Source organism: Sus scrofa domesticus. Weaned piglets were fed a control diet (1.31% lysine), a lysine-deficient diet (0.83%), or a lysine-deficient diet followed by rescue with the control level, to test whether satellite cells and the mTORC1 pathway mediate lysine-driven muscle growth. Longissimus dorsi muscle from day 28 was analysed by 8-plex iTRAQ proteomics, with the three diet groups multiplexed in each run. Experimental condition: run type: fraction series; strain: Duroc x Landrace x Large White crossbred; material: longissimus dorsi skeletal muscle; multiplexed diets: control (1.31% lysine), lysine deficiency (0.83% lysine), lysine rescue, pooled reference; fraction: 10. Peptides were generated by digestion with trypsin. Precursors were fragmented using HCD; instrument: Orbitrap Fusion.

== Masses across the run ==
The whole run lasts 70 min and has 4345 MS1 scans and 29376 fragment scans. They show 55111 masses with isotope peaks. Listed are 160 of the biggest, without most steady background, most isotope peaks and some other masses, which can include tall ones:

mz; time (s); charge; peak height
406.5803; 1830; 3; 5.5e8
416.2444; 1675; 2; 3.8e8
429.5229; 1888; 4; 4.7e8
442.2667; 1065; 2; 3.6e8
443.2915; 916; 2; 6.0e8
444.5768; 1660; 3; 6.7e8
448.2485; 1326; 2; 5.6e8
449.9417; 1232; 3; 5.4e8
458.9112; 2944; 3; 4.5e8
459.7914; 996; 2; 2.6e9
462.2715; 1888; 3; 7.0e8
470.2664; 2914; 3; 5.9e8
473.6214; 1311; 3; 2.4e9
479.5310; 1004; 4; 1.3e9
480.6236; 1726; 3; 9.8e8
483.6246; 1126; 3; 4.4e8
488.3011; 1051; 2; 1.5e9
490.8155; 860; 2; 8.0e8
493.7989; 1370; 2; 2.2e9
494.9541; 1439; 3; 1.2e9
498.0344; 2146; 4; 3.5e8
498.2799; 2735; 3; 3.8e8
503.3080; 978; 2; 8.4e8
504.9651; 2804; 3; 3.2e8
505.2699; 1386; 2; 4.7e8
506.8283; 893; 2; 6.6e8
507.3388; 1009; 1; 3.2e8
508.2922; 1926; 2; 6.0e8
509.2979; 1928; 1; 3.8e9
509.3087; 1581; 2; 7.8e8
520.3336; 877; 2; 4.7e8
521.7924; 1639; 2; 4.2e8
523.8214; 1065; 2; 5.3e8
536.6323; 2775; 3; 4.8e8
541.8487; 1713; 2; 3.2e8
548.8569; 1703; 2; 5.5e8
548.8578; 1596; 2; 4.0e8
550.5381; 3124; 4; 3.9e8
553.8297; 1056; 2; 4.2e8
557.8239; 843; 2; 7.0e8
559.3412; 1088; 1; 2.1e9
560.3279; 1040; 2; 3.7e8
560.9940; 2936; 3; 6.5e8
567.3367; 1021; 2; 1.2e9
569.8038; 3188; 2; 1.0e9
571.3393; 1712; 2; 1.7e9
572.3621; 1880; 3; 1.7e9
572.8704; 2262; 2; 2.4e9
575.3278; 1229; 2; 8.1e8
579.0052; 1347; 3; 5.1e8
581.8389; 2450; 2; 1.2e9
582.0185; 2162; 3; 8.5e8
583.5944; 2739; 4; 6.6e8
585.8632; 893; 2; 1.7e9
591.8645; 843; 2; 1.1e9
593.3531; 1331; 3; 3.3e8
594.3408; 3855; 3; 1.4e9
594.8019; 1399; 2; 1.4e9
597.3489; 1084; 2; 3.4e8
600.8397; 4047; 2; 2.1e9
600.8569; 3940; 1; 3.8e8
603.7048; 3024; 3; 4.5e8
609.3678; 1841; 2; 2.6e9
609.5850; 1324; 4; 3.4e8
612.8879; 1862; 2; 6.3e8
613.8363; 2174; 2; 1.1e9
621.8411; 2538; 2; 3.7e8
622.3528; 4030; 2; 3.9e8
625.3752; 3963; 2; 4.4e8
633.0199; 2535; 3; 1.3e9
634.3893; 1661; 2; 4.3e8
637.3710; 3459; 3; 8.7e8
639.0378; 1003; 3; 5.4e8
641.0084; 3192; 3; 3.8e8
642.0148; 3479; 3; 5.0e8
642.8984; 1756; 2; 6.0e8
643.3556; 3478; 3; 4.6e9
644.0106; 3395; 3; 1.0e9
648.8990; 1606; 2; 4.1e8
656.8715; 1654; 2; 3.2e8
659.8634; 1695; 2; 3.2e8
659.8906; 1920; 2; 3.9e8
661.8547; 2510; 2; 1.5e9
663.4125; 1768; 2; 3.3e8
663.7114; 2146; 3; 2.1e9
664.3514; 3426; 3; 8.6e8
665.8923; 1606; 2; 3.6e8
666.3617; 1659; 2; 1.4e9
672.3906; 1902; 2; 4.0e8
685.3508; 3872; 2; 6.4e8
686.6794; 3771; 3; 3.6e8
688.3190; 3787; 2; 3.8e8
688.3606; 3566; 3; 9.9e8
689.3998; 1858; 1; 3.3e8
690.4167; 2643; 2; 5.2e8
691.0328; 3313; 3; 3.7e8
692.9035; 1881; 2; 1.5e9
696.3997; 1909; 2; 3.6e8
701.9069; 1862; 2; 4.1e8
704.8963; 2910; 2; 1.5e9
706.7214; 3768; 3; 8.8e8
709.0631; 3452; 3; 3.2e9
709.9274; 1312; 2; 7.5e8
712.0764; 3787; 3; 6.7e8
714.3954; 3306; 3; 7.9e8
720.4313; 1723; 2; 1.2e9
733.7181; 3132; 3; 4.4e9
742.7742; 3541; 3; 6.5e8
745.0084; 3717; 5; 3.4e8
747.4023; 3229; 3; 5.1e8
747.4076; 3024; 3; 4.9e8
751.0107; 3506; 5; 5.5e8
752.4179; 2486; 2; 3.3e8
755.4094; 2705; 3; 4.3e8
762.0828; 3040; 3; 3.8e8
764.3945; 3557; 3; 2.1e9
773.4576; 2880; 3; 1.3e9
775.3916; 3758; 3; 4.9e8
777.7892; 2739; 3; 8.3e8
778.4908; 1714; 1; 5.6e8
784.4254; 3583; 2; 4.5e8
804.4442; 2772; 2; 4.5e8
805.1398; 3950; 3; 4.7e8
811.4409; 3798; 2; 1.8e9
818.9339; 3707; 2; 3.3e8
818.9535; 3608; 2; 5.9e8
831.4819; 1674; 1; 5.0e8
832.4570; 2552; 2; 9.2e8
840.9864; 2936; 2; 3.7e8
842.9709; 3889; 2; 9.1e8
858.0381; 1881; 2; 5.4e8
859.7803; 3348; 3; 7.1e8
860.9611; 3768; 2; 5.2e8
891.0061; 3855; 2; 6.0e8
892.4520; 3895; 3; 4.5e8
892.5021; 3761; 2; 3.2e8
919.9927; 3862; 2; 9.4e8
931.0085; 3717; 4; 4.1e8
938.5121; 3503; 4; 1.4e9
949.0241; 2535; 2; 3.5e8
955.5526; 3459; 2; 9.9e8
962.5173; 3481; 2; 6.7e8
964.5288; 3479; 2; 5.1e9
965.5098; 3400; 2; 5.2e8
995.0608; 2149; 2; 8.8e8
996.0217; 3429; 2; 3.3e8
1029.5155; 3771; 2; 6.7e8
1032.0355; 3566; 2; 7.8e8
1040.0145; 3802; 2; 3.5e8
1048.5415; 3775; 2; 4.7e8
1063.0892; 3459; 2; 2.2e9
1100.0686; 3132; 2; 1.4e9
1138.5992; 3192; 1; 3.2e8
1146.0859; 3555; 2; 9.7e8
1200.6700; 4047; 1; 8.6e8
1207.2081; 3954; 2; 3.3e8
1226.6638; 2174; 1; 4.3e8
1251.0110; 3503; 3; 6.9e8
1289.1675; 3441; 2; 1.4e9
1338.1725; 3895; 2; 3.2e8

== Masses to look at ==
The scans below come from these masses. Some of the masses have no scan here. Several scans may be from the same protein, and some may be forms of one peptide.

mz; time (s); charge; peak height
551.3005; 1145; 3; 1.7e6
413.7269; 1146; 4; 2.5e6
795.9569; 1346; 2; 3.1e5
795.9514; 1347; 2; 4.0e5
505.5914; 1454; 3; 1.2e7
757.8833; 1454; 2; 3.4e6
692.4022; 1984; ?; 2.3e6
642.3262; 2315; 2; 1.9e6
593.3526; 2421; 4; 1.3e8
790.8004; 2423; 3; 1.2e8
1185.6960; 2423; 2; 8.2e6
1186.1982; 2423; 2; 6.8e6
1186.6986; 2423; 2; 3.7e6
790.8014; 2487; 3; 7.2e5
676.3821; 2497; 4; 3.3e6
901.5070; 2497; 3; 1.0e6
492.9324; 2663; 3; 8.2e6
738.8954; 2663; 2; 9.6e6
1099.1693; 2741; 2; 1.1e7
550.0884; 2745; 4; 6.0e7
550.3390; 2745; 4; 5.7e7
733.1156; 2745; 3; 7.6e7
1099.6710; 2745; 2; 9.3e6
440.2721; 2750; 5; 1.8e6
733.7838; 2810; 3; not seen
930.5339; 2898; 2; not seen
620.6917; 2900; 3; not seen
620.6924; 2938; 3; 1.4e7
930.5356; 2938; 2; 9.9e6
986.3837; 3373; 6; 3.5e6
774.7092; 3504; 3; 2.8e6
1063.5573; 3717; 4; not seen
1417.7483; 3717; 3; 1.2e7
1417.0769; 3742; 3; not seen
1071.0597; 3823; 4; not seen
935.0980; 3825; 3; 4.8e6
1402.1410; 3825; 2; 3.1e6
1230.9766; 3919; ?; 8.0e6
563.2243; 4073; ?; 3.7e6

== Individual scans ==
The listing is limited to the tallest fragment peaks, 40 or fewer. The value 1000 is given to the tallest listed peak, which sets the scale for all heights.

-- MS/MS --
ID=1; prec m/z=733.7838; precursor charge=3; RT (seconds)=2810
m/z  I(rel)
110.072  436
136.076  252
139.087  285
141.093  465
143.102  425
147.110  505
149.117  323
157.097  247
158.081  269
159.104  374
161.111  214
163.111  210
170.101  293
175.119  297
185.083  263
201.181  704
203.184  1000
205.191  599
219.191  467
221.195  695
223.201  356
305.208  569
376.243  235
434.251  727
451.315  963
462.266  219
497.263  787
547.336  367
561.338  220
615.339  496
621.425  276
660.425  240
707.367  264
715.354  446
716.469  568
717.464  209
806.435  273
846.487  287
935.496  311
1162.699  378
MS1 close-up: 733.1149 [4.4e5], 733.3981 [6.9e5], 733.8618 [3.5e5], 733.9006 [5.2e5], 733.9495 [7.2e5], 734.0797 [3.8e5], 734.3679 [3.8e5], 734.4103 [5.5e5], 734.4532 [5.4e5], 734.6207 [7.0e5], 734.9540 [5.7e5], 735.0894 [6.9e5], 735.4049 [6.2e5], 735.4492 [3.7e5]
Identified fragments: y1 = 451.315; y4 = 716.469
Top candidate: (itraq8)-SSISLAWK(itraq8)PPAK(itraq8) picked at isotope +2
Probability: 0.40
Next best: another sequence or form - 0.60
Source protein: Titin (A0A480SN35), if the peptide is right

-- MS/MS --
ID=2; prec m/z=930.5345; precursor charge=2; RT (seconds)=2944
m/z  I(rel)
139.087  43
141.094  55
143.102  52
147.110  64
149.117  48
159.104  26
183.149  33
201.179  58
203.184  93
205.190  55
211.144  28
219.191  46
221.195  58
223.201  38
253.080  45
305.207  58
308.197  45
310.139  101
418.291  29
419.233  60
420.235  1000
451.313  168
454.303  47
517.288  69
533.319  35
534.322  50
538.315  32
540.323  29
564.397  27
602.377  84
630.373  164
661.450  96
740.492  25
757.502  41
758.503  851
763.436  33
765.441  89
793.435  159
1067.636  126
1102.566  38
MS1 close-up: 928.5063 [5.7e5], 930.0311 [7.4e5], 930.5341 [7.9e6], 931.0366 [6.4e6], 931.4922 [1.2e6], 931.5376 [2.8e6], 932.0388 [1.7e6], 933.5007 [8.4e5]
Identified fragments: PI-CO internal = 183.149; PI internal = 211.144; PPI internal = 308.197; PPD internal = 310.139; b1 = 420.235; y1 = 451.313; b2 = 517.288; y7++ = 534.322; y2 = 564.397; a3 = 602.377; b3 = 630.373; y3 = 661.450; y4-H2O = 740.492; y4 = 758.503; a4 = 765.441; b4 = 793.435; y7 = 1067.636; b7 = 1102.566
Top candidate: (itraq8)-DPIYPPDPPIK(itraq8)
Probability: 0.99
Source protein: Titin (A0A480SN35)

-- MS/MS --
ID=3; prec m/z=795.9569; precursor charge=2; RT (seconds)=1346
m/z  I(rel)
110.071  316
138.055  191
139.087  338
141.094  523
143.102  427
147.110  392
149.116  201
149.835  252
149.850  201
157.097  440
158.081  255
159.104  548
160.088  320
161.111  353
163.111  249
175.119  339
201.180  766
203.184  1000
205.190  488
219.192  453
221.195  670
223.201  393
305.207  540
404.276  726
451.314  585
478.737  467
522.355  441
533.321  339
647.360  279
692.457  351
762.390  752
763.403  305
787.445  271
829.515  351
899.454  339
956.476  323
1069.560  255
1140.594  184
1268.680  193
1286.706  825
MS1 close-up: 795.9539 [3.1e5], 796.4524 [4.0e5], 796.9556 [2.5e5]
Identified fragments: imm. H = 110.071; b1 = 404.276; y1 = 451.314; b6++ = 478.737; y2 = 522.355; b2 = 533.321; b3 = 647.360; y4 = 692.457; b4 = 762.390; p-NH3++ = 787.445; y5 = 829.515; b5 = 899.454; b6 = 956.476; b7 = 1069.560; b8 = 1140.594
Top candidate: (itraq8)-VENDHGIAK(itraq8)
Probability: 0.99
Source protein: Titin (A0A480SN35)

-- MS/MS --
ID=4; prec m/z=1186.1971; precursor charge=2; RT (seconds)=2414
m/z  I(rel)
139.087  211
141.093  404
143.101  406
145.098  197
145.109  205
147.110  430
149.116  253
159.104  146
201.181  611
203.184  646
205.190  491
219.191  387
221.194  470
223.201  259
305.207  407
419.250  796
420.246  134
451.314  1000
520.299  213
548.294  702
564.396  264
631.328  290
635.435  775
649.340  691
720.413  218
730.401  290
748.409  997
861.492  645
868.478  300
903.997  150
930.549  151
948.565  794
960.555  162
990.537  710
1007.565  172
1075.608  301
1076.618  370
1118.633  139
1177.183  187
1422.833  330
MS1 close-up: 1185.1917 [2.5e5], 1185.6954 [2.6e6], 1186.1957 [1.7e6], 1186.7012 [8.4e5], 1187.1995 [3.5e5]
Identified fragments: b1 = 419.250; y1 = 451.314; a2 = 520.299; b2 = 548.294; y2 = 564.396; b3-H2O = 631.328; y3 = 635.435; b3 = 649.340; a4 = 720.413; b4-H2O = 730.401; b4 = 748.409; b5 = 861.492; b10++ = 868.478; b11++ = 903.997; y6-H2O = 930.549; y6 = 948.565; b12++ = 960.555; b6 = 990.537; p-NH3++ = 1177.183; b7 = 1422.833
Top candidate: (itraq8)-NETVIEK(itraq8)PTDALK(itraq8) picked at isotope +1
Probability: 0.99
Source protein: Titin (A0A480SN35)

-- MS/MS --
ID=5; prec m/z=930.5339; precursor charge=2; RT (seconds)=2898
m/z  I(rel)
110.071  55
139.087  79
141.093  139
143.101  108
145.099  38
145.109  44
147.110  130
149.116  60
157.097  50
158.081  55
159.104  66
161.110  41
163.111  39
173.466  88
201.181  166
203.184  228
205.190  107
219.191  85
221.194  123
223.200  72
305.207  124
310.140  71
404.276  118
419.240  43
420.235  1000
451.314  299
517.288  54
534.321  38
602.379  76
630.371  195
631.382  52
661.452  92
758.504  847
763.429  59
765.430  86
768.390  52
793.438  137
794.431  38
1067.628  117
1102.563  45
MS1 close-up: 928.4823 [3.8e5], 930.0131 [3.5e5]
The same precursor as scan 2. Recurring here: that scan's b3, b4, b7, y1, y3, y4, y7 and y7++.
Identified fragments: PPD internal = 310.140; b1 = 420.235; y1 = 451.314; b2 = 517.288; y7++ = 534.321; a3 = 602.379; b3 = 630.371; y3 = 661.452; y4 = 758.504; b4 = 793.438; y7 = 1067.628; b7 = 1102.563
Top candidate: (itraq8)-DPIYPPDPPIK(itraq8)
Probability: 0.99
Source protein: Titin (A0A480SN35)

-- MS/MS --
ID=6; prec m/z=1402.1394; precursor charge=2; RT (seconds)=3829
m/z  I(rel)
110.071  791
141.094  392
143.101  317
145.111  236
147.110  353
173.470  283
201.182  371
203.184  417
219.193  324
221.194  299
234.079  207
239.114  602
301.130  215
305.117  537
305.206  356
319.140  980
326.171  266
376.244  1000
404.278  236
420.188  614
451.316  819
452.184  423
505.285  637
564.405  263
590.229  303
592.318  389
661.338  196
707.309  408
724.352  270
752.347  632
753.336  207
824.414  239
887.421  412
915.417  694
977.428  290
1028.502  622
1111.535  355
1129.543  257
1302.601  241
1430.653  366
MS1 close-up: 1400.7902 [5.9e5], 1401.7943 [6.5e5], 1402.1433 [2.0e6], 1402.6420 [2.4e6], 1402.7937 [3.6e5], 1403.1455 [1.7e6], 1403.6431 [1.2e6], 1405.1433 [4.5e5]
Identified fragments: imm. H = 110.071; TH internal = 239.114; y2-H2O = 301.130; y2 = 319.140; PLD internal = 326.171; b1 = 376.244; y3 = 420.188; b2 = 505.285; b3 = 592.318; b4 = 752.347; a5 = 887.421; b5 = 915.417; y9 = 977.428; b6 = 1028.502; b7-H2O = 1111.535; b7 = 1129.543; y12 = 1302.601; b9 = 1430.653
Top candidate: (itraq8)-AESC(cam)YLTWDAPLDNGGSEITHY
Probability: 0.99
Source protein: Titin (A0A480SN35)

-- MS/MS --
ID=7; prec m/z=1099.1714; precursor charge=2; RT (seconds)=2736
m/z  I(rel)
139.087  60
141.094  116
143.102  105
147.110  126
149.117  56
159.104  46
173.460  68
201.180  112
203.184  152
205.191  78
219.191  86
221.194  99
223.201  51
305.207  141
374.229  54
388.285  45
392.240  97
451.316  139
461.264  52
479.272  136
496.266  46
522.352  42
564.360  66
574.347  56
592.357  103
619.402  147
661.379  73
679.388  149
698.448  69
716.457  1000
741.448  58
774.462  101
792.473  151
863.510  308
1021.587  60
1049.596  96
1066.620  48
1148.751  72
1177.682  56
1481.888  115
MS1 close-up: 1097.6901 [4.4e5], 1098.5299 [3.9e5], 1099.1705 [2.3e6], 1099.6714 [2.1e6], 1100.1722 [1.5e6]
Identified fragments: b1 = 392.240; y1 = 451.316; b2-H2O = 461.264; b2 = 479.272; y2 = 522.352; a3 = 564.360; b3-H2O = 574.347; b3 = 592.357; y3 = 619.402; b4-H2O = 661.379; b4 = 679.388; y4-H2O = 698.448; y4 = 716.457; b8++ = 741.448; b5-H2O = 774.462; b5 = 792.473; b6 = 863.510; a7 = 1021.587; b7 = 1049.596; y5 = 1148.751; b8 = 1481.888
Top candidate: (itraq8)-SSISLAWK(itraq8)PPAK(itraq8)
Probability: 0.99
Source protein: Titin (A0A480SN35)

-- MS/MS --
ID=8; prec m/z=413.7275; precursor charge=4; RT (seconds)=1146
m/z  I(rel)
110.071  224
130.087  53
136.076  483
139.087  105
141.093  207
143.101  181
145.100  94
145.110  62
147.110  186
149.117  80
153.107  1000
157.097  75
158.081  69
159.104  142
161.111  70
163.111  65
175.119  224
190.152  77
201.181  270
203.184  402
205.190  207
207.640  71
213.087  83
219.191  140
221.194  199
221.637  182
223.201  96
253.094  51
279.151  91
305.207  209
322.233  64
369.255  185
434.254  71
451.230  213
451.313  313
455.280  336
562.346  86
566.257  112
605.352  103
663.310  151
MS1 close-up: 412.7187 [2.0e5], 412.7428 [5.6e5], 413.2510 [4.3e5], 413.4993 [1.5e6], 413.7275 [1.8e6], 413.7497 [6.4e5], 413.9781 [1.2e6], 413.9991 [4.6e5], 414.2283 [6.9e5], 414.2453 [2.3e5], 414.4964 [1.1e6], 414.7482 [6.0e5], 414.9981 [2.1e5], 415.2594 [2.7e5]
Identified fragments: imm. H = 110.071; y1 = 175.119; b1++ = 221.637; b2++ = 279.151; y3 = 451.230; y4 = 566.257; y5 = 663.310
Top candidate: (itraq8)-HDK(itraq8)PDFER
Probability: 0.99
Source protein: Titin (A0A480SN35)

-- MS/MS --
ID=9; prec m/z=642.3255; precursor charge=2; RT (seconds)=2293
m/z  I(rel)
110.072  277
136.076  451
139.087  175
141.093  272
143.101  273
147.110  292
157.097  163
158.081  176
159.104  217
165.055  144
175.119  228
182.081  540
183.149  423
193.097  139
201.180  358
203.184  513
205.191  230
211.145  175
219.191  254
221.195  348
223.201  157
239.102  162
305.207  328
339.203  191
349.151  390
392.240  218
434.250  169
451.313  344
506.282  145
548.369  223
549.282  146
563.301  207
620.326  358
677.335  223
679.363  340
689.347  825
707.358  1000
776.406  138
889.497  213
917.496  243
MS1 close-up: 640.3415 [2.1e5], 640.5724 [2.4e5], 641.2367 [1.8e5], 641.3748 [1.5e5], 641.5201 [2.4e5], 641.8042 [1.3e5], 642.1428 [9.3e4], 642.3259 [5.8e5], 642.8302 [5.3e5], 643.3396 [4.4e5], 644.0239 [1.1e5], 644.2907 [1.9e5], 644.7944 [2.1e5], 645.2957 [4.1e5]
Identified fragments: imm. Y = 136.076; y1 = 182.081; y2 = 239.102; y3-H2O = 349.151; b1 = 392.240; b2 = 506.282; b3 = 563.301; b4 = 620.326; a5 = 679.363; b5-H2O = 689.347; b5 = 707.358; a7 = 889.497; b7 = 917.496
Top candidate: (itraq8)-SNGGSPIQGY
Probability: 0.99
Source protein: Titin (A0A480SN35)

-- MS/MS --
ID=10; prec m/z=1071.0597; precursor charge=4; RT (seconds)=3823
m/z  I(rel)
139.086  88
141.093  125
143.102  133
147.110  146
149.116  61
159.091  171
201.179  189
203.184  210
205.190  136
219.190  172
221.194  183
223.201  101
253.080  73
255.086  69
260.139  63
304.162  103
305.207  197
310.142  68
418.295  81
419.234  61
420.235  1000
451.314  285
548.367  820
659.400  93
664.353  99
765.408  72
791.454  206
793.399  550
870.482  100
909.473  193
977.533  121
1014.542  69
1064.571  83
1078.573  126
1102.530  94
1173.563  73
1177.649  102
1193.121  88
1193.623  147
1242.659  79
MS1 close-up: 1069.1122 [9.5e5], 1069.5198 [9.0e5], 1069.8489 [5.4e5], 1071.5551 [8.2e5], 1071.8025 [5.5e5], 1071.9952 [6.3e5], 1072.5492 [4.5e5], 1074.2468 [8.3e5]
Identified fragments: imm. W = 159.091; b1 = 420.235; y1 = 451.314; y2 = 548.367; y3-H2O = 659.400; b3 = 664.353; a4 = 765.408; y4 = 791.454; b4 = 793.399; b11++ = 909.473; y5 = 977.533; b13++ = 1014.542; y6 = 1078.573; b7 = 1102.530; b8 = 1173.563; y7 = 1177.649; b16++ = 1193.121; b16++ iso1 = 1193.623; b17++ = 1242.659
Top candidate: (itraq8)-DPFEPPDAPDK(itraq8)PIVEEVTSNSMVVTWNEPK(itraq8) picked at isotope +1
Probability: 0.90
Next best: (itraq8)-DPFEPPDAPDK(itraq8)PIVEEVTSN(deam)SMVVTWNEPK(itraq8) - 0.05
The extra dalton could be deamidation or an isotope peak.
Source protein: Titin (A0A480SN35)

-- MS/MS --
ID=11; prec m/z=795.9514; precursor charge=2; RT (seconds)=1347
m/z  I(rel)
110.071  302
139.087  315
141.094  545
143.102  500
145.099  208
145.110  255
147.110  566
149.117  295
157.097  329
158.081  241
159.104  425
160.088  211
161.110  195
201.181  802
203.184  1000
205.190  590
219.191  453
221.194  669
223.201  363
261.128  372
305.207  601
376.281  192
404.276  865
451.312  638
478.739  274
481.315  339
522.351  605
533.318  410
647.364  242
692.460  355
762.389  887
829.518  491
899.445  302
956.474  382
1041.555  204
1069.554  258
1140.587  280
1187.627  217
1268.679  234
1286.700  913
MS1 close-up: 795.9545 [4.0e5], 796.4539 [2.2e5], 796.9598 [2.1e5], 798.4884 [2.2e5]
Same precursor as scan 3 and at about the same time. Recurring here: scan 3's b6, b6++, b7, b8, y1, y2, y4 and y5.
Identified fragments: imm. H = 110.071; a1 = 376.281; b1 = 404.276; y1 = 451.312; b6++ = 478.739; y2 = 522.351; b2 = 533.318; b3 = 647.364; y4 = 692.460; b4 = 762.389; y5 = 829.518; b5 = 899.445; b6 = 956.474; y7-NH3 = 1041.555; b7 = 1069.554; b8 = 1140.587; y8 = 1187.627
Top candidate: (itraq8)-VENDHGIAK(itraq8)
Probability: 0.99
Source protein: Titin (A0A480SN35)

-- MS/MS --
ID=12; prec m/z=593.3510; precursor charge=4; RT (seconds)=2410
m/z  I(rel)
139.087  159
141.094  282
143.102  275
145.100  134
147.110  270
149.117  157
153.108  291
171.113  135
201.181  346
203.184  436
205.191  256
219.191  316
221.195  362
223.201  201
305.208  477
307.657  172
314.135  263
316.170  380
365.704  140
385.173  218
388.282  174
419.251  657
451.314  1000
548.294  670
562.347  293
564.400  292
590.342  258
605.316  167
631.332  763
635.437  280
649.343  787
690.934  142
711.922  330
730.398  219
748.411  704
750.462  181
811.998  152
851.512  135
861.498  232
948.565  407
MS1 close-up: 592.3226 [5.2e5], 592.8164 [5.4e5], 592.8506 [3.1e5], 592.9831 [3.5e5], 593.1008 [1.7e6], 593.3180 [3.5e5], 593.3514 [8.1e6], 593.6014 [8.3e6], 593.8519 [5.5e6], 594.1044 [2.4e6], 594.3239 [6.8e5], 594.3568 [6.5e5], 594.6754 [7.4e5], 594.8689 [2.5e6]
Identified fragments: PTD internal = 314.135; PTDA internal = 385.173; b1 = 419.251; y1 = 451.314; b2 = 548.294; EK(itraq8) internal = 562.347; y2 = 564.400; b3-H2O = 631.332; y3 = 635.437; b3 = 649.343; y7++ = 690.934; b7++ = 711.922; b4-H2O = 730.398; b4 = 748.411; y4 = 750.462; y9++ = 811.998; y5 = 851.512; b5 = 861.498; y6 = 948.565
Top candidate: (itraq8)-NETVIEK(itraq8)PTDALK(itraq8)
Probability: 0.99
Source protein: Titin (A0A480SN35)

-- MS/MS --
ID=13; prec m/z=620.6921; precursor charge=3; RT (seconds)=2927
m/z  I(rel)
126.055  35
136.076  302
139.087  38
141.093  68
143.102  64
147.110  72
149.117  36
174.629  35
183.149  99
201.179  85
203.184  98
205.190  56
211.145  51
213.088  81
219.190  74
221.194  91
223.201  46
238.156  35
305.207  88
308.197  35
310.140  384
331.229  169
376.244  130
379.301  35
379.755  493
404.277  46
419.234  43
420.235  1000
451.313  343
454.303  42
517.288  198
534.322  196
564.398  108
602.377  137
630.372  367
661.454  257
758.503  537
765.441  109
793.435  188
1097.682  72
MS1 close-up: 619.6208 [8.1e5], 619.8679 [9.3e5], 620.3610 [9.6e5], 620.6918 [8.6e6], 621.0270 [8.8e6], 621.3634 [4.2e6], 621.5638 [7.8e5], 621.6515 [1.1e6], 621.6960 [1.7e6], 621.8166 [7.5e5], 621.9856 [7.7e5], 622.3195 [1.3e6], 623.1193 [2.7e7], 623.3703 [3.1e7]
The same neutral mass as scan 2, at another charge and at about the same time. Recurring here: that scan's b2, b3, b4, y1, y2, y3, y4 and y7++.
Identified fragments: imm. Y = 136.076; PI-CO internal = 183.149; PI internal = 211.145; PD internal = 213.088; PPI internal = 308.197; PPD internal = 310.140; y3++ = 331.229; y4++ = 379.755; b1 = 420.235; y1 = 451.313; b2 = 517.288; y7++ = 534.322; y2 = 564.398; a3 = 602.377; b3 = 630.372; y3 = 661.454; y4 = 758.503; a4 = 765.441; b4 = 793.435
Top candidate: (itraq8)-DPIYPPDPPIK(itraq8)
Probability: 0.99
Source protein: Titin (A0A480SN35)

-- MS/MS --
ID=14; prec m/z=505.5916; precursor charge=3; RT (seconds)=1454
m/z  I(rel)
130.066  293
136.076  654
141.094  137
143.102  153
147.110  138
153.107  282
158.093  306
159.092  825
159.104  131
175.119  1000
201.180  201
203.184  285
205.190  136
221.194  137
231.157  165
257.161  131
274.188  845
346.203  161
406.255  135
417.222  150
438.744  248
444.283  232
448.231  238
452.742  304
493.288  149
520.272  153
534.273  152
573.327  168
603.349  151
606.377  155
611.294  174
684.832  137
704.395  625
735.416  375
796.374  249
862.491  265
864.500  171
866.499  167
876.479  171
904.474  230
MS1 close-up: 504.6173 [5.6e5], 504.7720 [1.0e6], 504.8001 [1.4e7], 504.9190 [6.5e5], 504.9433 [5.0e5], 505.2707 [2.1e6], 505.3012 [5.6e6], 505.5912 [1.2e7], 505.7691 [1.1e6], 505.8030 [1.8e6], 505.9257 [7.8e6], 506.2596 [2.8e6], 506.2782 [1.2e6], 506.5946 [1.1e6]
Identified fragments: imm. Y = 136.076; y1-NH3 = 158.093; imm. W = 159.092; y1 = 175.119; b1++ = 231.157; b5++ = 417.222; y3 = 448.231; b6++ = 452.742; b7++ = 534.273; b2-NH3 = 573.327; y4 = 611.294; y7 = 796.374; a6 = 876.479; b6 = 904.474
Top candidate: (itraq8)-REEGGAYWSR
Probability: 0.99
Source protein: Titin (A0A480SN35)

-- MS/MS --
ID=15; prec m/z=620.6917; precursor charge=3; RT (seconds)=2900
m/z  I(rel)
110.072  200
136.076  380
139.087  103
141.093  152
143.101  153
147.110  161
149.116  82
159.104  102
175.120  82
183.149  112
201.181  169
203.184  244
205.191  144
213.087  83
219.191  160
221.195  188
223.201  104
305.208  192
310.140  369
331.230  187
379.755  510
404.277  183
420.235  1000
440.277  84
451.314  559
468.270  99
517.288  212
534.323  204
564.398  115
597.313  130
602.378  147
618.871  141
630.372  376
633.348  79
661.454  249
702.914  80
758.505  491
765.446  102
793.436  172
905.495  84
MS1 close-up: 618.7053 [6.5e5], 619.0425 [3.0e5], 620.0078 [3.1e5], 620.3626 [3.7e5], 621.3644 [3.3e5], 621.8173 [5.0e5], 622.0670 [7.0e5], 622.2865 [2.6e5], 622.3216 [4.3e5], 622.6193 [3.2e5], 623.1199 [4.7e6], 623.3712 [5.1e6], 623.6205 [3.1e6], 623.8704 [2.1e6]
The same neutral mass as scan 5, in a different charge state and at about the same time. Recurring here: scan 5's b1, b2, b3, b4, y1, y3, y4 and y7++.
Identified fragments: imm. Y = 136.076; PD internal = 213.087; PPD internal = 310.140; y3++ = 331.230; y4++ = 379.755; b1 = 420.235; y1 = 451.314; b2 = 517.288; y7++ = 534.323; y2 = 564.398; a3 = 602.378; b3 = 630.372; y3 = 661.454; y4 = 758.505; a4 = 765.446; b4 = 793.436
Top candidate: (itraq8)-DPIYPPDPPIK(itraq8)
Probability: 0.99
Source protein: Titin (A0A480SN35)

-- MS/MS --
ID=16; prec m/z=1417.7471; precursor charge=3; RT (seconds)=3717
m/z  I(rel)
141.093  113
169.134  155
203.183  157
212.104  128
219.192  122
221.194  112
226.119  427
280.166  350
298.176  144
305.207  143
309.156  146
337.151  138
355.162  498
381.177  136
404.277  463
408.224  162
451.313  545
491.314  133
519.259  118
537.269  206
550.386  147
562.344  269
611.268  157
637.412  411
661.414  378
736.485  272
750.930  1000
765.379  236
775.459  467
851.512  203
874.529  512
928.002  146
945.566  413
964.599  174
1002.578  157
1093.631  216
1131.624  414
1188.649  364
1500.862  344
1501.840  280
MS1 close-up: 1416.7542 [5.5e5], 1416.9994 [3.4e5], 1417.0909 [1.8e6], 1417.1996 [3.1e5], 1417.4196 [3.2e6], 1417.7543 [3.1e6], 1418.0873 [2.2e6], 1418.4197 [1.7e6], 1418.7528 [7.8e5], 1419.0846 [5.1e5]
Identified fragments: PN internal = 212.104; PQ internal = 226.119; PVT-H2O internal = 280.166; PVT internal = 298.176; PPN internal = 309.156; EPQ-H2O internal = 337.151; EPQ internal = 355.162; EGPP internal = 381.177; b1 = 404.277; PPNV internal = 408.224; y1 = 451.313; b2 = 491.314; PPNVE internal = 537.269; y2 = 550.386; b3 = 562.344; PPGETE internal = 611.268; y3 = 637.412; b4 = 661.414; y4 = 736.485; y11++ = 750.930; b5 = 775.459; y5 = 851.512; b6 = 874.529; y14++ = 928.002; b7 = 945.566; y6 = 964.599; b8 = 1002.578; y7 = 1093.631; b9 = 1131.624; b10 = 1188.649; y11 = 1500.862
Top candidate: (itraq8)-VSAVNVAGEGPPGETEPVTVAEPQEPPNVELDVSVK(itraq8) picked at isotope +2
Probability: 0.98
Source protein: Titin (A0A480SN35)

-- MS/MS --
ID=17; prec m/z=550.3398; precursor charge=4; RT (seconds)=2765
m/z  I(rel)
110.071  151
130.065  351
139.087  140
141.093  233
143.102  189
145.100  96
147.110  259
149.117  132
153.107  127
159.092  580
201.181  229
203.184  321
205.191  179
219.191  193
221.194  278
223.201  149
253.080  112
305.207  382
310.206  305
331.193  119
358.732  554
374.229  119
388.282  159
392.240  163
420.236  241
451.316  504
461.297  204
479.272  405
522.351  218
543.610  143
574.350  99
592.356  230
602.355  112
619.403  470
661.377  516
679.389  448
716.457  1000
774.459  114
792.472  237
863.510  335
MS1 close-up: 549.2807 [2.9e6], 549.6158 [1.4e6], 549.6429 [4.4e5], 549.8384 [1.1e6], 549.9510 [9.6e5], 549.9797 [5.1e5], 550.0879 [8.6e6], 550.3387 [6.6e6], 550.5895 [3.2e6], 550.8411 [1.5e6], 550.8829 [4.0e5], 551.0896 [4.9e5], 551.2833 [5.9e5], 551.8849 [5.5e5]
Identified fragments: imm. W = 159.092; y3++ = 310.206; y4++ = 358.732; b1 = 392.240; y1 = 451.316; b2 = 479.272; y2 = 522.351; b3-H2O = 574.350; b3 = 592.356; y3 = 619.403; b4-H2O = 661.377; b4 = 679.389; y4 = 716.457; b5-H2O = 774.459; b5 = 792.472; b6 = 863.510
Top candidate: (itraq8)-SSISLAWK(itraq8)PPAK(itraq8) picked at isotope +1
Probability: 0.99
Source protein: Titin (A0A480SN35)

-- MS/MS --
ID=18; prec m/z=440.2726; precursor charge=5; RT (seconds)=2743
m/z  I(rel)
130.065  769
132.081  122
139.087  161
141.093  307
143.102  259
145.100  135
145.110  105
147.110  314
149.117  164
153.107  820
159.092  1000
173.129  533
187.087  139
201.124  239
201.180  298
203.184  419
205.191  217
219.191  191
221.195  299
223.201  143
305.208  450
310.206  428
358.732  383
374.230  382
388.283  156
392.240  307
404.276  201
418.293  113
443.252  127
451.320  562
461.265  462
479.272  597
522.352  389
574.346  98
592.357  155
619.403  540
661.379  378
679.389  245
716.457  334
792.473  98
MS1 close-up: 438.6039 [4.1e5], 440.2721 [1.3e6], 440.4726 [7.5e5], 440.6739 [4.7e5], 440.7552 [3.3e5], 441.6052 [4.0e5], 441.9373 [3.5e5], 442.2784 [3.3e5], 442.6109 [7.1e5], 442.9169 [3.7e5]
The same neutral mass as scan 7, at another charge and at about the same time. Recurring here: that scan's b2, b3, b4, b5, y1, y2, y3 and y4.
Identified fragments: imm. W = 159.092; SI-CO internal = 173.129; SI internal = 201.124; y3++ = 310.206; y4++ = 358.732; b1 = 392.240; y1 = 451.320; b2-H2O = 461.265; b2 = 479.272; y2 = 522.352; b3-H2O = 574.346; b3 = 592.357; y3 = 619.403; b4-H2O = 661.379; b4 = 679.389; y4 = 716.457; b5 = 792.473
Top candidate: (itraq8)-SSISLAWK(itraq8)PPAK(itraq8)
Probability: 0.99
Source protein: Titin (A0A480SN35)

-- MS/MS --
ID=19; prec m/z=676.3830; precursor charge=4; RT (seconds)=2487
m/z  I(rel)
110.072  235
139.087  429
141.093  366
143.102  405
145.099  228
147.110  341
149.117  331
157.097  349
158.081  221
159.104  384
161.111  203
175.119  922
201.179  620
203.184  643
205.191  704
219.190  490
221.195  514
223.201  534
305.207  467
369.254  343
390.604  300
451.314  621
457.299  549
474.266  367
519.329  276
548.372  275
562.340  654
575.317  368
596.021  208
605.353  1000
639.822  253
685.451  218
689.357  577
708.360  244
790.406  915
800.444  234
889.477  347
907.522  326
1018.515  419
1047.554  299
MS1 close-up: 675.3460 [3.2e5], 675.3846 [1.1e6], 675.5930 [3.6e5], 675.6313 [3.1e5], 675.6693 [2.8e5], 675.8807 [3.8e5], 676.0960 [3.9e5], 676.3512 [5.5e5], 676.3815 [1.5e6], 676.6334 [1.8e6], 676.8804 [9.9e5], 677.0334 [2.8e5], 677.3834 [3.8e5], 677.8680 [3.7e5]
Identified fragments: y1 = 175.119; b1++ = 369.254; b2+++ = 390.604; b4+++ = 457.299; y4 = 474.266; b5+++ = 519.329; b6+++ = 562.340; y5 = 575.317; b7+++ = 605.353; b4++ = 685.451; y6 = 689.357; y7 = 790.406; y8 = 889.477; b7++ = 907.522; y9 = 1018.515
Top candidate: (itraq8)-K(itraq8)K(itraq8)AEWEEVTNTAVER
Probability: 0.99
Source protein: Titin (A0A480SN35)

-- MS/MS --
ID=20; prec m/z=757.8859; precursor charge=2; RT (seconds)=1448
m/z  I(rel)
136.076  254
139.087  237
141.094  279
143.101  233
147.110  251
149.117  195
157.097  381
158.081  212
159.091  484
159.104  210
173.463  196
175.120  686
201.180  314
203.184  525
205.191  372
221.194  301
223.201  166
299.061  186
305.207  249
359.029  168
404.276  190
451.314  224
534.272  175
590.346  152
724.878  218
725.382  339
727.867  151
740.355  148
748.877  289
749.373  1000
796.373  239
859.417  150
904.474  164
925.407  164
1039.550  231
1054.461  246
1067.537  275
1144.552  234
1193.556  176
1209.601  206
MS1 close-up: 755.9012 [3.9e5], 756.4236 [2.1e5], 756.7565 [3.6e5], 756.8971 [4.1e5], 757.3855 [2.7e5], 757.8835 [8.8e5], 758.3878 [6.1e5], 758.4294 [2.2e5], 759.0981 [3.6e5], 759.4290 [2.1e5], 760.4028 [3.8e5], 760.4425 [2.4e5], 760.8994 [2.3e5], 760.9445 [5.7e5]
The same neutral mass as scan 14, in a different charge state and at about the same time. Shared peaks include that scan's b6, b7++, y1 and y7.
Identified fragments: imm. Y = 136.076; imm. W = 159.091; y1 = 175.120; b7++ = 534.272; b2 = 590.346; p-H2O++ = 748.877; p-NH3++ = 749.373; y7 = 796.373; b6 = 904.474; y8 = 925.407; y9 = 1054.461; b7 = 1067.537
Top candidate: (itraq8)-REEGGAYWSR
Probability: 0.99
Source protein: Titin (A0A480SN35)

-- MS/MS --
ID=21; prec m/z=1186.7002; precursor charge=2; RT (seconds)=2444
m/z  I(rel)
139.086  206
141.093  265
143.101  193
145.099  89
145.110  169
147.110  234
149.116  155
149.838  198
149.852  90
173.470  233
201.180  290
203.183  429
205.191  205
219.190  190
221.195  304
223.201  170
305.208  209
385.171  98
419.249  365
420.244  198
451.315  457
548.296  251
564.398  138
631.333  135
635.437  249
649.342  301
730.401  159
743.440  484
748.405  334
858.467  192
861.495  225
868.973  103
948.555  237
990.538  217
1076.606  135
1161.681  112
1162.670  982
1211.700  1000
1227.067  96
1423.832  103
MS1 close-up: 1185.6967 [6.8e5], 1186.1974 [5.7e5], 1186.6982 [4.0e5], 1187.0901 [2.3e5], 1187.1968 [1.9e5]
Identified fragments: cleaved tag = 305.208; PTDA internal = 385.171; b1 = 419.249; y1 = 451.315; b2 = 548.296; y2 = 564.398; b3-H2O = 631.333; y3 = 635.437; b3 = 649.342; b4-H2O = 730.401; b4 = 748.405; b5 = 861.495; y6 = 948.555; b6 = 990.538
Top candidate: (itraq8)-NETVIEK(itraq8)PTDALK(itraq8) picked at isotope +2
Probability: 0.99
Source protein: Titin (A0A480SN35)

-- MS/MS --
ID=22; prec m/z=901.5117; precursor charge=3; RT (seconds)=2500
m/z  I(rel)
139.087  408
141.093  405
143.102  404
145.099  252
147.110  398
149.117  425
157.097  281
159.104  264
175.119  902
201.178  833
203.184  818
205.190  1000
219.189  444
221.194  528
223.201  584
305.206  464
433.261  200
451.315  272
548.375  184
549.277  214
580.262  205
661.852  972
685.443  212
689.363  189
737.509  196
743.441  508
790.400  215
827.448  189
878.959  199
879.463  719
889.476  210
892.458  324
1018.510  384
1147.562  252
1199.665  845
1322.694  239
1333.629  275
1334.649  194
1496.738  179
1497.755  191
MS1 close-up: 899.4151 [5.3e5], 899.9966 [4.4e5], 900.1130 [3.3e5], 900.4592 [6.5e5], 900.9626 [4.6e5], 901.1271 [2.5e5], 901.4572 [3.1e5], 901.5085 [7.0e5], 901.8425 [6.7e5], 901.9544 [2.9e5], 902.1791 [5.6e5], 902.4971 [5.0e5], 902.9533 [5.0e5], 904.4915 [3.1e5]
The same neutral mass as scan 19, in a different charge state and at about the same time. Shared peaks include that scan's b4++, y1, y6, y7, y8 and y9.
Identified fragments: y1 = 175.119; b4++ = 685.443; y6 = 689.363; b1 = 737.509; y7 = 790.400; y8 = 889.476; y9 = 1018.510; y10 = 1147.562; y11 = 1333.629
Top candidate: (itraq8)-K(itraq8)K(itraq8)AEWEEVTNTAVER
Probability: 0.99
Source protein: Titin (A0A480SN35)

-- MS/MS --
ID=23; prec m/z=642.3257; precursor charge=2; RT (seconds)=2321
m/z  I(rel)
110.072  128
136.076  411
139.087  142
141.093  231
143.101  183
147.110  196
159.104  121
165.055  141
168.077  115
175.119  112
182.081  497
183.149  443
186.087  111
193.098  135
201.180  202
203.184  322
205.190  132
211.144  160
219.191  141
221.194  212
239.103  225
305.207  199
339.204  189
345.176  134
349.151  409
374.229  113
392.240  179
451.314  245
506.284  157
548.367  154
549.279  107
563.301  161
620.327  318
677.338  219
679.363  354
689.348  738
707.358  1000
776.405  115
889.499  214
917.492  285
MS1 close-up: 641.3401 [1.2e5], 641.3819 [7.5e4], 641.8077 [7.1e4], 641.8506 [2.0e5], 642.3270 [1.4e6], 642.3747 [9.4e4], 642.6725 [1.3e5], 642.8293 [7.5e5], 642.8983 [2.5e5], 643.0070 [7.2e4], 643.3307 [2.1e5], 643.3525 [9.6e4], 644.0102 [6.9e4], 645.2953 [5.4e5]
The same precursor as scan 9 and at about the same time. Shared peaks include scan 9's b1, b2, b3, b4, b5, b7, y1 and y2.
Identified fragments: imm. Y = 136.076; y1 = 182.081; PI-CO internal = 183.149; QG internal = 186.087; PI internal = 211.144; y2 = 239.103; y3-H2O = 349.151; b1 = 392.240; b2 = 506.284; b3 = 563.301; b4 = 620.327; a5 = 679.363; b5-H2O = 689.348; b5 = 707.358; a7 = 889.499; b7 = 917.492
Top candidate: (itraq8)-SNGGSPIQGY
Probability: 0.99
Source protein: Titin (A0A480SN35)

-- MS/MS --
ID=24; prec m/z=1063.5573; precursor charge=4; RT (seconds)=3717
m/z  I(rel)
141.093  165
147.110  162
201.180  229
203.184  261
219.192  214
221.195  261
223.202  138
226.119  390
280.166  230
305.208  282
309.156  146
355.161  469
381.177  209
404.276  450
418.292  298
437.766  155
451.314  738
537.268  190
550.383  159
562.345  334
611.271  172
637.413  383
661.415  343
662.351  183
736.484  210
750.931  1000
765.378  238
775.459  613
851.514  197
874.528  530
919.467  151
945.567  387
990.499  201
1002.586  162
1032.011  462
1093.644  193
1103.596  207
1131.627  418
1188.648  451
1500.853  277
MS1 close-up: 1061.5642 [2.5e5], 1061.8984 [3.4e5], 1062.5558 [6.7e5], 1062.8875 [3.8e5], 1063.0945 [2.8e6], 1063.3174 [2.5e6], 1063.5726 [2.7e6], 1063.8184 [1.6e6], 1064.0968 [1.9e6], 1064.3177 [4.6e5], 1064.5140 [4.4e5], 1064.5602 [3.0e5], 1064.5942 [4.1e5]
Identified fragments: PQ internal = 226.119; PPN internal = 309.156; EPQ internal = 355.161; EGPP internal = 381.177; b1 = 404.276; y1 = 451.314; PPNVE internal = 537.268; y2 = 550.383; b3 = 562.345; y3 = 637.413; b4 = 661.415; y4 = 736.484; y11++ = 750.931; b5 = 775.459; y5 = 851.514; b6 = 874.528; b7 = 945.567; b8 = 1002.586; y7 = 1093.644; b9 = 1131.627; b10 = 1188.648; y11 = 1500.853
Top candidate: (itraq8)-VSAVNVAGEGPPGETEPVTVAEPQEPPNVELDVSVK(itraq8) picked at isotope +2
Probability: 0.75
Next best: (itraq8)-VSAVNVAGEGPPGETEPVTVAEPQ(deam)EPPNVELDVSVK(itraq8) picked at isotope +1 - 0.15
The extra dalton could be deamidation or an isotope peak.
Source protein: Titin (A0A480SN35)

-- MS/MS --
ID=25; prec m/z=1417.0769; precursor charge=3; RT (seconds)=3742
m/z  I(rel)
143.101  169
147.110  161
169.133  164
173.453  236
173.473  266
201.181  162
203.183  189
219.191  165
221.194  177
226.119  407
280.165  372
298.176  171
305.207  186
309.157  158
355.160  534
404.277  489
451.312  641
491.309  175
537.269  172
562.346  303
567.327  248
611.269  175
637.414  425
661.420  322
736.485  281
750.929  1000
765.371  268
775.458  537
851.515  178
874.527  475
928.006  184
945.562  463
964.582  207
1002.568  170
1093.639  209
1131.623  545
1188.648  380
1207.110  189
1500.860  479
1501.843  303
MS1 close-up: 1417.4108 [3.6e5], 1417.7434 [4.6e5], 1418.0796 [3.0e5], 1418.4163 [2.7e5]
Identified fragments: PQ internal = 226.119; PVT-H2O internal = 280.165; PVT internal = 298.176; PPN internal = 309.157; EPQ internal = 355.160; b1 = 404.277; y1 = 451.312; b2 = 491.309; b3 = 562.346; PPGETE internal = 611.269; y3 = 637.414; b4 = 661.420; y4 = 736.485; y11++ = 750.929; b5 = 775.458; y5 = 851.515; b6 = 874.527; y14++ = 928.006; b7 = 945.562; y6 = 964.582; y7 = 1093.639; b9 = 1131.623; b10 = 1188.648; y11 = 1500.860
Top candidate: (itraq8)-VSAVNVAGEGPPGETEPVTVAEPQEPPNVELDVSVK(itraq8)
Probability: 0.90
Source protein: Titin (A0A480SN35)

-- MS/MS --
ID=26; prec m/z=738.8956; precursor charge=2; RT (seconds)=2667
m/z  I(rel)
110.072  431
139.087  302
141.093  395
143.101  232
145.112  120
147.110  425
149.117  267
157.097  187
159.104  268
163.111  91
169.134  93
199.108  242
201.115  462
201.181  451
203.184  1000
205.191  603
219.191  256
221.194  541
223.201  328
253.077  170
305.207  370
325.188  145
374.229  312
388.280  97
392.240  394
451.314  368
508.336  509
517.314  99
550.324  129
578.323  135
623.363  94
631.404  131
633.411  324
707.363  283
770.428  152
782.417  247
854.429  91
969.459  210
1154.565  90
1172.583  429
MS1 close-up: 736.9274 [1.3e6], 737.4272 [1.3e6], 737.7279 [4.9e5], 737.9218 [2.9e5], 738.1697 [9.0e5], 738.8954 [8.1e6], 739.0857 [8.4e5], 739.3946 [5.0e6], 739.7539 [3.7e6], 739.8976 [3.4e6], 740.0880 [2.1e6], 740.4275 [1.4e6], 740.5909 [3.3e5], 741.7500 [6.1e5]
Identified fragments: b1 = 392.240; y1 = 451.314; y2 = 508.336; a2 = 550.324; b2 = 578.323; y3 = 623.363; b3 = 707.363; y4 = 770.428; b4 = 854.429; b5 = 969.459
Top candidate: (itraq8)-SWEFDGK(itraq8)
Probability: 0.99
Source protein: Titin (A0A480SN35)

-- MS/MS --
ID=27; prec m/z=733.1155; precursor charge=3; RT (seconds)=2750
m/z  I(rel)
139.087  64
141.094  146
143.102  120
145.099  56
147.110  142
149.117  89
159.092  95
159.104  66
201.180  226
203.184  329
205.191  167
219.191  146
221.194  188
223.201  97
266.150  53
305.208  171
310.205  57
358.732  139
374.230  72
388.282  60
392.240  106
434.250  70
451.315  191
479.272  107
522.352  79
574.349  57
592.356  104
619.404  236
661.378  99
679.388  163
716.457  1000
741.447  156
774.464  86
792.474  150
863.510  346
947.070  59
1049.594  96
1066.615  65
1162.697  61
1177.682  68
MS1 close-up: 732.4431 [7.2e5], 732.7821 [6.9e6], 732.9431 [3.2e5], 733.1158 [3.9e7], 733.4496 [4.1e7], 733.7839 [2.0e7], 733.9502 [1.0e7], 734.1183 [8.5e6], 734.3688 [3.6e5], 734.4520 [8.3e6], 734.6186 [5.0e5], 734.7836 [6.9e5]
The same neutral mass as scan 18, in a different charge state and at about the same time. Shared peaks include that scan's b4, b5, y1, y2, y3, y3++, y4 and y4++.
Identified fragments: imm. W = 159.092; PPA internal = 266.150; y3++ = 310.205; y4++ = 358.732; b1 = 392.240; y1 = 451.315; b2 = 479.272; y2 = 522.352; b3-H2O = 574.349; b3 = 592.356; y3 = 619.404; b4-H2O = 661.378; b4 = 679.388; y4 = 716.457; b8++ = 741.447; b5-H2O = 774.464; b5 = 792.474; b6 = 863.510; b7 = 1049.594
Top candidate: (itraq8)-SSISLAWK(itraq8)PPAK(itraq8)
Probability: 0.99
Source protein: Titin (A0A480SN35)

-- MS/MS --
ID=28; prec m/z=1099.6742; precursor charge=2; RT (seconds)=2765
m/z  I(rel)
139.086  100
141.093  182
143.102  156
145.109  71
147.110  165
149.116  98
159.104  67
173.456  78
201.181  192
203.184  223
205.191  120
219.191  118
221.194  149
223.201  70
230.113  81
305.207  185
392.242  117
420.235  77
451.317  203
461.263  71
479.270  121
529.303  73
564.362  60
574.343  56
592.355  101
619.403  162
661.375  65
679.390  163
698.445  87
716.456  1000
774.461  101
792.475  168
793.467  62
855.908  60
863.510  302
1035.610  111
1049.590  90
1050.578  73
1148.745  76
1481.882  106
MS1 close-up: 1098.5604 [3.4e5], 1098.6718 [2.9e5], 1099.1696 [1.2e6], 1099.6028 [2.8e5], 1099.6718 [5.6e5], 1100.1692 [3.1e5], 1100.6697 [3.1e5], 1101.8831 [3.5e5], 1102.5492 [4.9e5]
Identified fragments: b1 = 392.242; y1 = 451.317; b2-H2O = 461.263; b2 = 479.270; a3 = 564.362; b3-H2O = 574.343; b3 = 592.355; y3 = 619.403; b4-H2O = 661.375; b4 = 679.390; y4-H2O = 698.445; y4 = 716.456; b5-H2O = 774.461; b5 = 792.475; b6 = 863.510; b7 = 1049.590; y5 = 1148.745; b8 = 1481.882
Top candidate: (itraq8)-SSISLAWK(itraq8)PPAK(itraq8) picked at isotope +1
Probability: 0.99
Source protein: Titin (A0A480SN35)

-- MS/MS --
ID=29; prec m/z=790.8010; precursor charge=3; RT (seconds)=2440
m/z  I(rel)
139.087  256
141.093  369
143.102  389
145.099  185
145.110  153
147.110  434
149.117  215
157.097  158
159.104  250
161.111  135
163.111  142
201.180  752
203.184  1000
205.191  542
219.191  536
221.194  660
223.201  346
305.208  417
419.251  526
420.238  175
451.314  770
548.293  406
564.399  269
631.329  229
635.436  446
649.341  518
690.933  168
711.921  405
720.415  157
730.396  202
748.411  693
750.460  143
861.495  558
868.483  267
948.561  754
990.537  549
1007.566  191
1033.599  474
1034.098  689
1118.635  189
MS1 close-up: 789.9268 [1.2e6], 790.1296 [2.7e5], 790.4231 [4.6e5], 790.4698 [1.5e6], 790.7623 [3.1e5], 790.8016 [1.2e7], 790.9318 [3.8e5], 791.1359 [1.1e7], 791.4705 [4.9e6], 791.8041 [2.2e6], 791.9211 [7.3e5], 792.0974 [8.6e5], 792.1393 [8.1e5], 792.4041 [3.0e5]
Same neutral mass as scan 12, in a different charge state and at about the same time. Recurring here: that scan's b5, b7++, y1, y2, y3, y4, y6 and y7++.
Identified fragments: b1 = 419.251; y1 = 451.314; b2 = 548.293; y2 = 564.399; b3-H2O = 631.329; y3 = 635.436; b3 = 649.341; y7++ = 690.933; b7++ = 711.921; a4 = 720.415; b4-H2O = 730.396; b4 = 748.411; y4 = 750.460; b5 = 861.495; b10++ = 868.483; y6 = 948.561; b6 = 990.537
Top candidate: (itraq8)-NETVIEK(itraq8)PTDALK(itraq8)
Probability: 0.99
Source protein: Titin (A0A480SN35)

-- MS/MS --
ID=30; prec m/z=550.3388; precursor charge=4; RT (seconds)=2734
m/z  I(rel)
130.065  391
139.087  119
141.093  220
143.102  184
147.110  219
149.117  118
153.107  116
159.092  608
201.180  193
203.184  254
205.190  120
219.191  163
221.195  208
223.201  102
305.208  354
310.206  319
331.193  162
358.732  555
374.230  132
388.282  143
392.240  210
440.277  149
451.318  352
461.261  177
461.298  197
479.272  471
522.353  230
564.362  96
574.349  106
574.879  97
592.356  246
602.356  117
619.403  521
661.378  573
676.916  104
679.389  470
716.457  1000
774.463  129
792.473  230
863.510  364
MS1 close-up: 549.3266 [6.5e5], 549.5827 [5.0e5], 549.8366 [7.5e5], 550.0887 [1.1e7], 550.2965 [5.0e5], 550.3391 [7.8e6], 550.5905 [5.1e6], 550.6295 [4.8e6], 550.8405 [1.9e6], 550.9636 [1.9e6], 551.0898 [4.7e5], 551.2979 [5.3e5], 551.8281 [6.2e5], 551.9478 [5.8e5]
Identified fragments: imm. W = 159.092; y3++ = 310.206; y4++ = 358.732; b1 = 392.240; y1 = 451.318; b2-H2O = 461.261; b2 = 479.272; y2 = 522.353; a3 = 564.362; b3-H2O = 574.349; y5++ = 574.879; b3 = 592.356; y3 = 619.403; b4-H2O = 661.378; b4 = 679.389; y4 = 716.457; b5-H2O = 774.463; b5 = 792.473; b6 = 863.510
Top candidate: (itraq8)-SSISLAWK(itraq8)PPAK(itraq8) picked at isotope +1
Probability: 0.99
Source protein: Titin (A0A480SN35)

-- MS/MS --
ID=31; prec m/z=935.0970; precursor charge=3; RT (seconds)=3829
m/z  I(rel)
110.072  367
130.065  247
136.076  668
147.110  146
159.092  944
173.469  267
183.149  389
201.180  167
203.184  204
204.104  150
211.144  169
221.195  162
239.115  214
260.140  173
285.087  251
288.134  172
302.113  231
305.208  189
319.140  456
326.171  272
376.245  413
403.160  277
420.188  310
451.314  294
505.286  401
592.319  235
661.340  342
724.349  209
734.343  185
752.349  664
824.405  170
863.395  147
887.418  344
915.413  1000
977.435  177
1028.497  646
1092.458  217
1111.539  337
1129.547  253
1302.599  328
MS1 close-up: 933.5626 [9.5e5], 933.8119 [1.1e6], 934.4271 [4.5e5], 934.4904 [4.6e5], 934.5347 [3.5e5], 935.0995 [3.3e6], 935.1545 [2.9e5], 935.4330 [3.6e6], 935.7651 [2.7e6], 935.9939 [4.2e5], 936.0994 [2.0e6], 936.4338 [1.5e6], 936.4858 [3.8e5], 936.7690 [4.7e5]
Same neutral mass as scan 6, at another charge and at about the same time. The peaks in common include that scan's b4, b5, b6, b7, y2, y3, y9 and y12.
Identified fragments: imm. H = 110.072; imm. Y = 136.076; imm. W = 159.092; PL-CO internal = 183.149; PL internal = 211.144; TH internal = 239.115; TW-CO internal = 260.140; TW internal = 288.134; WD internal = 302.113; y2 = 319.140; PLD internal = 326.171; b1 = 376.245; TWD internal = 403.160; y3 = 420.188; b2 = 505.286; b3 = 592.319; b4-H2O = 734.343; b4 = 752.349; y8 = 863.395; a5 = 887.418; b5 = 915.413; y9 = 977.435; b6 = 1028.497; y10 = 1092.458; b7-H2O = 1111.539; b7 = 1129.547; y12 = 1302.599
Top candidate: (itraq8)-AESC(cam)YLTWDAPLDNGGSEITHY
Probability: 0.99
Source protein: Titin (A0A480SN35)

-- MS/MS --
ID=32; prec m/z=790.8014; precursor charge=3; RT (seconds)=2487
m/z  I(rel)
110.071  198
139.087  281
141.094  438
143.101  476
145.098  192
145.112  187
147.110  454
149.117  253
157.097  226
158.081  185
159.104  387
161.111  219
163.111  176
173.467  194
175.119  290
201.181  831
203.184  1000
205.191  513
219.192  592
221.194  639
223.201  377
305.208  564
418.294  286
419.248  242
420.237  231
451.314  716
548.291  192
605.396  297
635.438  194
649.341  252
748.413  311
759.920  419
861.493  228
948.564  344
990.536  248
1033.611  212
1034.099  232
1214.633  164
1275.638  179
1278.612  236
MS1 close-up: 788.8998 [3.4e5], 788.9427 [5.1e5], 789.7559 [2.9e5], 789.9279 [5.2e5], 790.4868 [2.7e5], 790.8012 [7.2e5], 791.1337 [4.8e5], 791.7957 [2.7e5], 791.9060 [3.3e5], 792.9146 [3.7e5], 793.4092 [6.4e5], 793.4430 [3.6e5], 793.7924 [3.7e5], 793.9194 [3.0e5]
Same precursor as scan 29. The peaks in common include that scan's b2, b3, b4, b5, b6, y1, y3 and y6.
Identified fragments: cleaved tag = 305.208; b1 = 419.248; y1 = 451.314; b2 = 548.291; y3 = 635.438; b3 = 649.341; b4 = 748.413; b5 = 861.493; y6 = 948.564; b6 = 990.536
Top candidate: (itraq8)-NETVIEK(itraq8)PTDALK(itraq8)
Probability: 0.99
Source protein: Titin (A0A480SN35)

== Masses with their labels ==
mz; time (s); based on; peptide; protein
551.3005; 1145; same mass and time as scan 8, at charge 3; (itraq8)-HDK(itraq8)PDFER; Titin (A0A480SN35)
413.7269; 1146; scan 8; (itraq8)-HDK(itraq8)PDFER; Titin (A0A480SN35)
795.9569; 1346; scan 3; (itraq8)-VENDHGIAK(itraq8); Titin (A0A480SN35)
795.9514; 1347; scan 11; (itraq8)-VENDHGIAK(itraq8); Titin (A0A480SN35)
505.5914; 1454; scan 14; (itraq8)-REEGGAYWSR; Titin (A0A480SN35)
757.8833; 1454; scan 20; (itraq8)-REEGGAYWSR; Titin (A0A480SN35)
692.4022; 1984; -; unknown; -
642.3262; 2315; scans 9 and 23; (itraq8)-SNGGSPIQGY; Titin (A0A480SN35)
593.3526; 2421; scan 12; (itraq8)-NETVIEK(itraq8)PTDALK(itraq8); Titin (A0A480SN35)
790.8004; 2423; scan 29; (itraq8)-NETVIEK(itraq8)PTDALK(itraq8); Titin (A0A480SN35)
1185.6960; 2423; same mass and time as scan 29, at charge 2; (itraq8)-NETVIEK(itraq8)PTDALK(itraq8); Titin (A0A480SN35)
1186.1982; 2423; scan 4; (itraq8)-NETVIEK(itraq8)PTDALK(itraq8) picked at isotope +1; Titin (A0A480SN35)
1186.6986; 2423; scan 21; (itraq8)-NETVIEK(itraq8)PTDALK(itraq8) picked at isotope +2; Titin (A0A480SN35)
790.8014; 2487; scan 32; (itraq8)-NETVIEK(itraq8)PTDALK(itraq8); Titin (A0A480SN35)
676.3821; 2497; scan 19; (itraq8)-K(itraq8)K(itraq8)AEWEEVTNTAVER; Titin (A0A480SN35)
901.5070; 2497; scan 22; (itraq8)-K(itraq8)K(itraq8)AEWEEVTNTAVER; Titin (A0A480SN35)
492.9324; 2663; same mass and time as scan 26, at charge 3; (itraq8)-SWEFDGK(itraq8); Titin (A0A480SN35)
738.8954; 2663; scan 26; (itraq8)-SWEFDGK(itraq8); Titin (A0A480SN35)
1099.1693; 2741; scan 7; (itraq8)-SSISLAWK(itraq8)PPAK(itraq8); Titin (A0A480SN35)
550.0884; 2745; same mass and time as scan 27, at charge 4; (itraq8)-SSISLAWK(itraq8)PPAK(itraq8); Titin (A0A480SN35)
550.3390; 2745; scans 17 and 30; (itraq8)-SSISLAWK(itraq8)PPAK(itraq8) picked at isotope +1; Titin (A0A480SN35)
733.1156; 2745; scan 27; (itraq8)-SSISLAWK(itraq8)PPAK(itraq8); Titin (A0A480SN35)
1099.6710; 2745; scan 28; (itraq8)-SSISLAWK(itraq8)PPAK(itraq8) picked at isotope +1; Titin (A0A480SN35)
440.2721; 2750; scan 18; (itraq8)-SSISLAWK(itraq8)PPAK(itraq8); Titin (A0A480SN35)
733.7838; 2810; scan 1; (itraq8)-SSISLAWK(itraq8)PPAK(itraq8) picked at isotope +2 (only a guess); Titin (A0A480SN35), if the peptide is right
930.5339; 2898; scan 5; (itraq8)-DPIYPPDPPIK(itraq8); Titin (A0A480SN35)
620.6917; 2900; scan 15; (itraq8)-DPIYPPDPPIK(itraq8); Titin (A0A480SN35)
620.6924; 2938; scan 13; (itraq8)-DPIYPPDPPIK(itraq8); Titin (A0A480SN35)
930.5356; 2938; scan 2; (itraq8)-DPIYPPDPPIK(itraq8); Titin (A0A480SN35)
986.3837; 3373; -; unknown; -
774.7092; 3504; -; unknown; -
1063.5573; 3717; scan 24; (itraq8)-VSAVNVAGEGPPGETEPVTVAEPQEPPNVELDVSVK(itraq8) picked at isotope +2 (uncertain); Titin (A0A480SN35)
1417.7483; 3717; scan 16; (itraq8)-VSAVNVAGEGPPGETEPVTVAEPQEPPNVELDVSVK(itraq8) picked at isotope +2; Titin (A0A480SN35)
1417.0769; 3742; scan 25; (itraq8)-VSAVNVAGEGPPGETEPVTVAEPQEPPNVELDVSVK(itraq8); Titin (A0A480SN35)
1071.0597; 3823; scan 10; (itraq8)-DPFEPPDAPDK(itraq8)PIVEEVTSNSMVVTWNEPK(itraq8) picked at isotope +1; Titin (A0A480SN35)
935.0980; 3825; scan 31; (itraq8)-AESC(cam)YLTWDAPLDNGGSEITHY; Titin (A0A480SN35)
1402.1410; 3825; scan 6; (itraq8)-AESC(cam)YLTWDAPLDNGGSEITHY; Titin (A0A480SN35)
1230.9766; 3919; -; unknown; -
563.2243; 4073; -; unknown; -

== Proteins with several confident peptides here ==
- Scans 2, 3, 4, 5, 6, 7, 8, 9, 10, 11, 12, 13, 14, 15, 16, 17, 18, 19, 20, 21, 22, 23, 24, 25, 26, 27, 28, 29, 30, 31 and 32: 12 peptides of Titin (A0A480SN35). These scans cover residues 9558-9566, 9673-9702, 9851-9886, 10095-10104, 10111-10118, 10210-10222, 10286-10307, 10317-10331, 10413-10422, 10494-10505, 10618-10624 and 10782-10792 of its 28113 residues. Scan 1 may belong here too.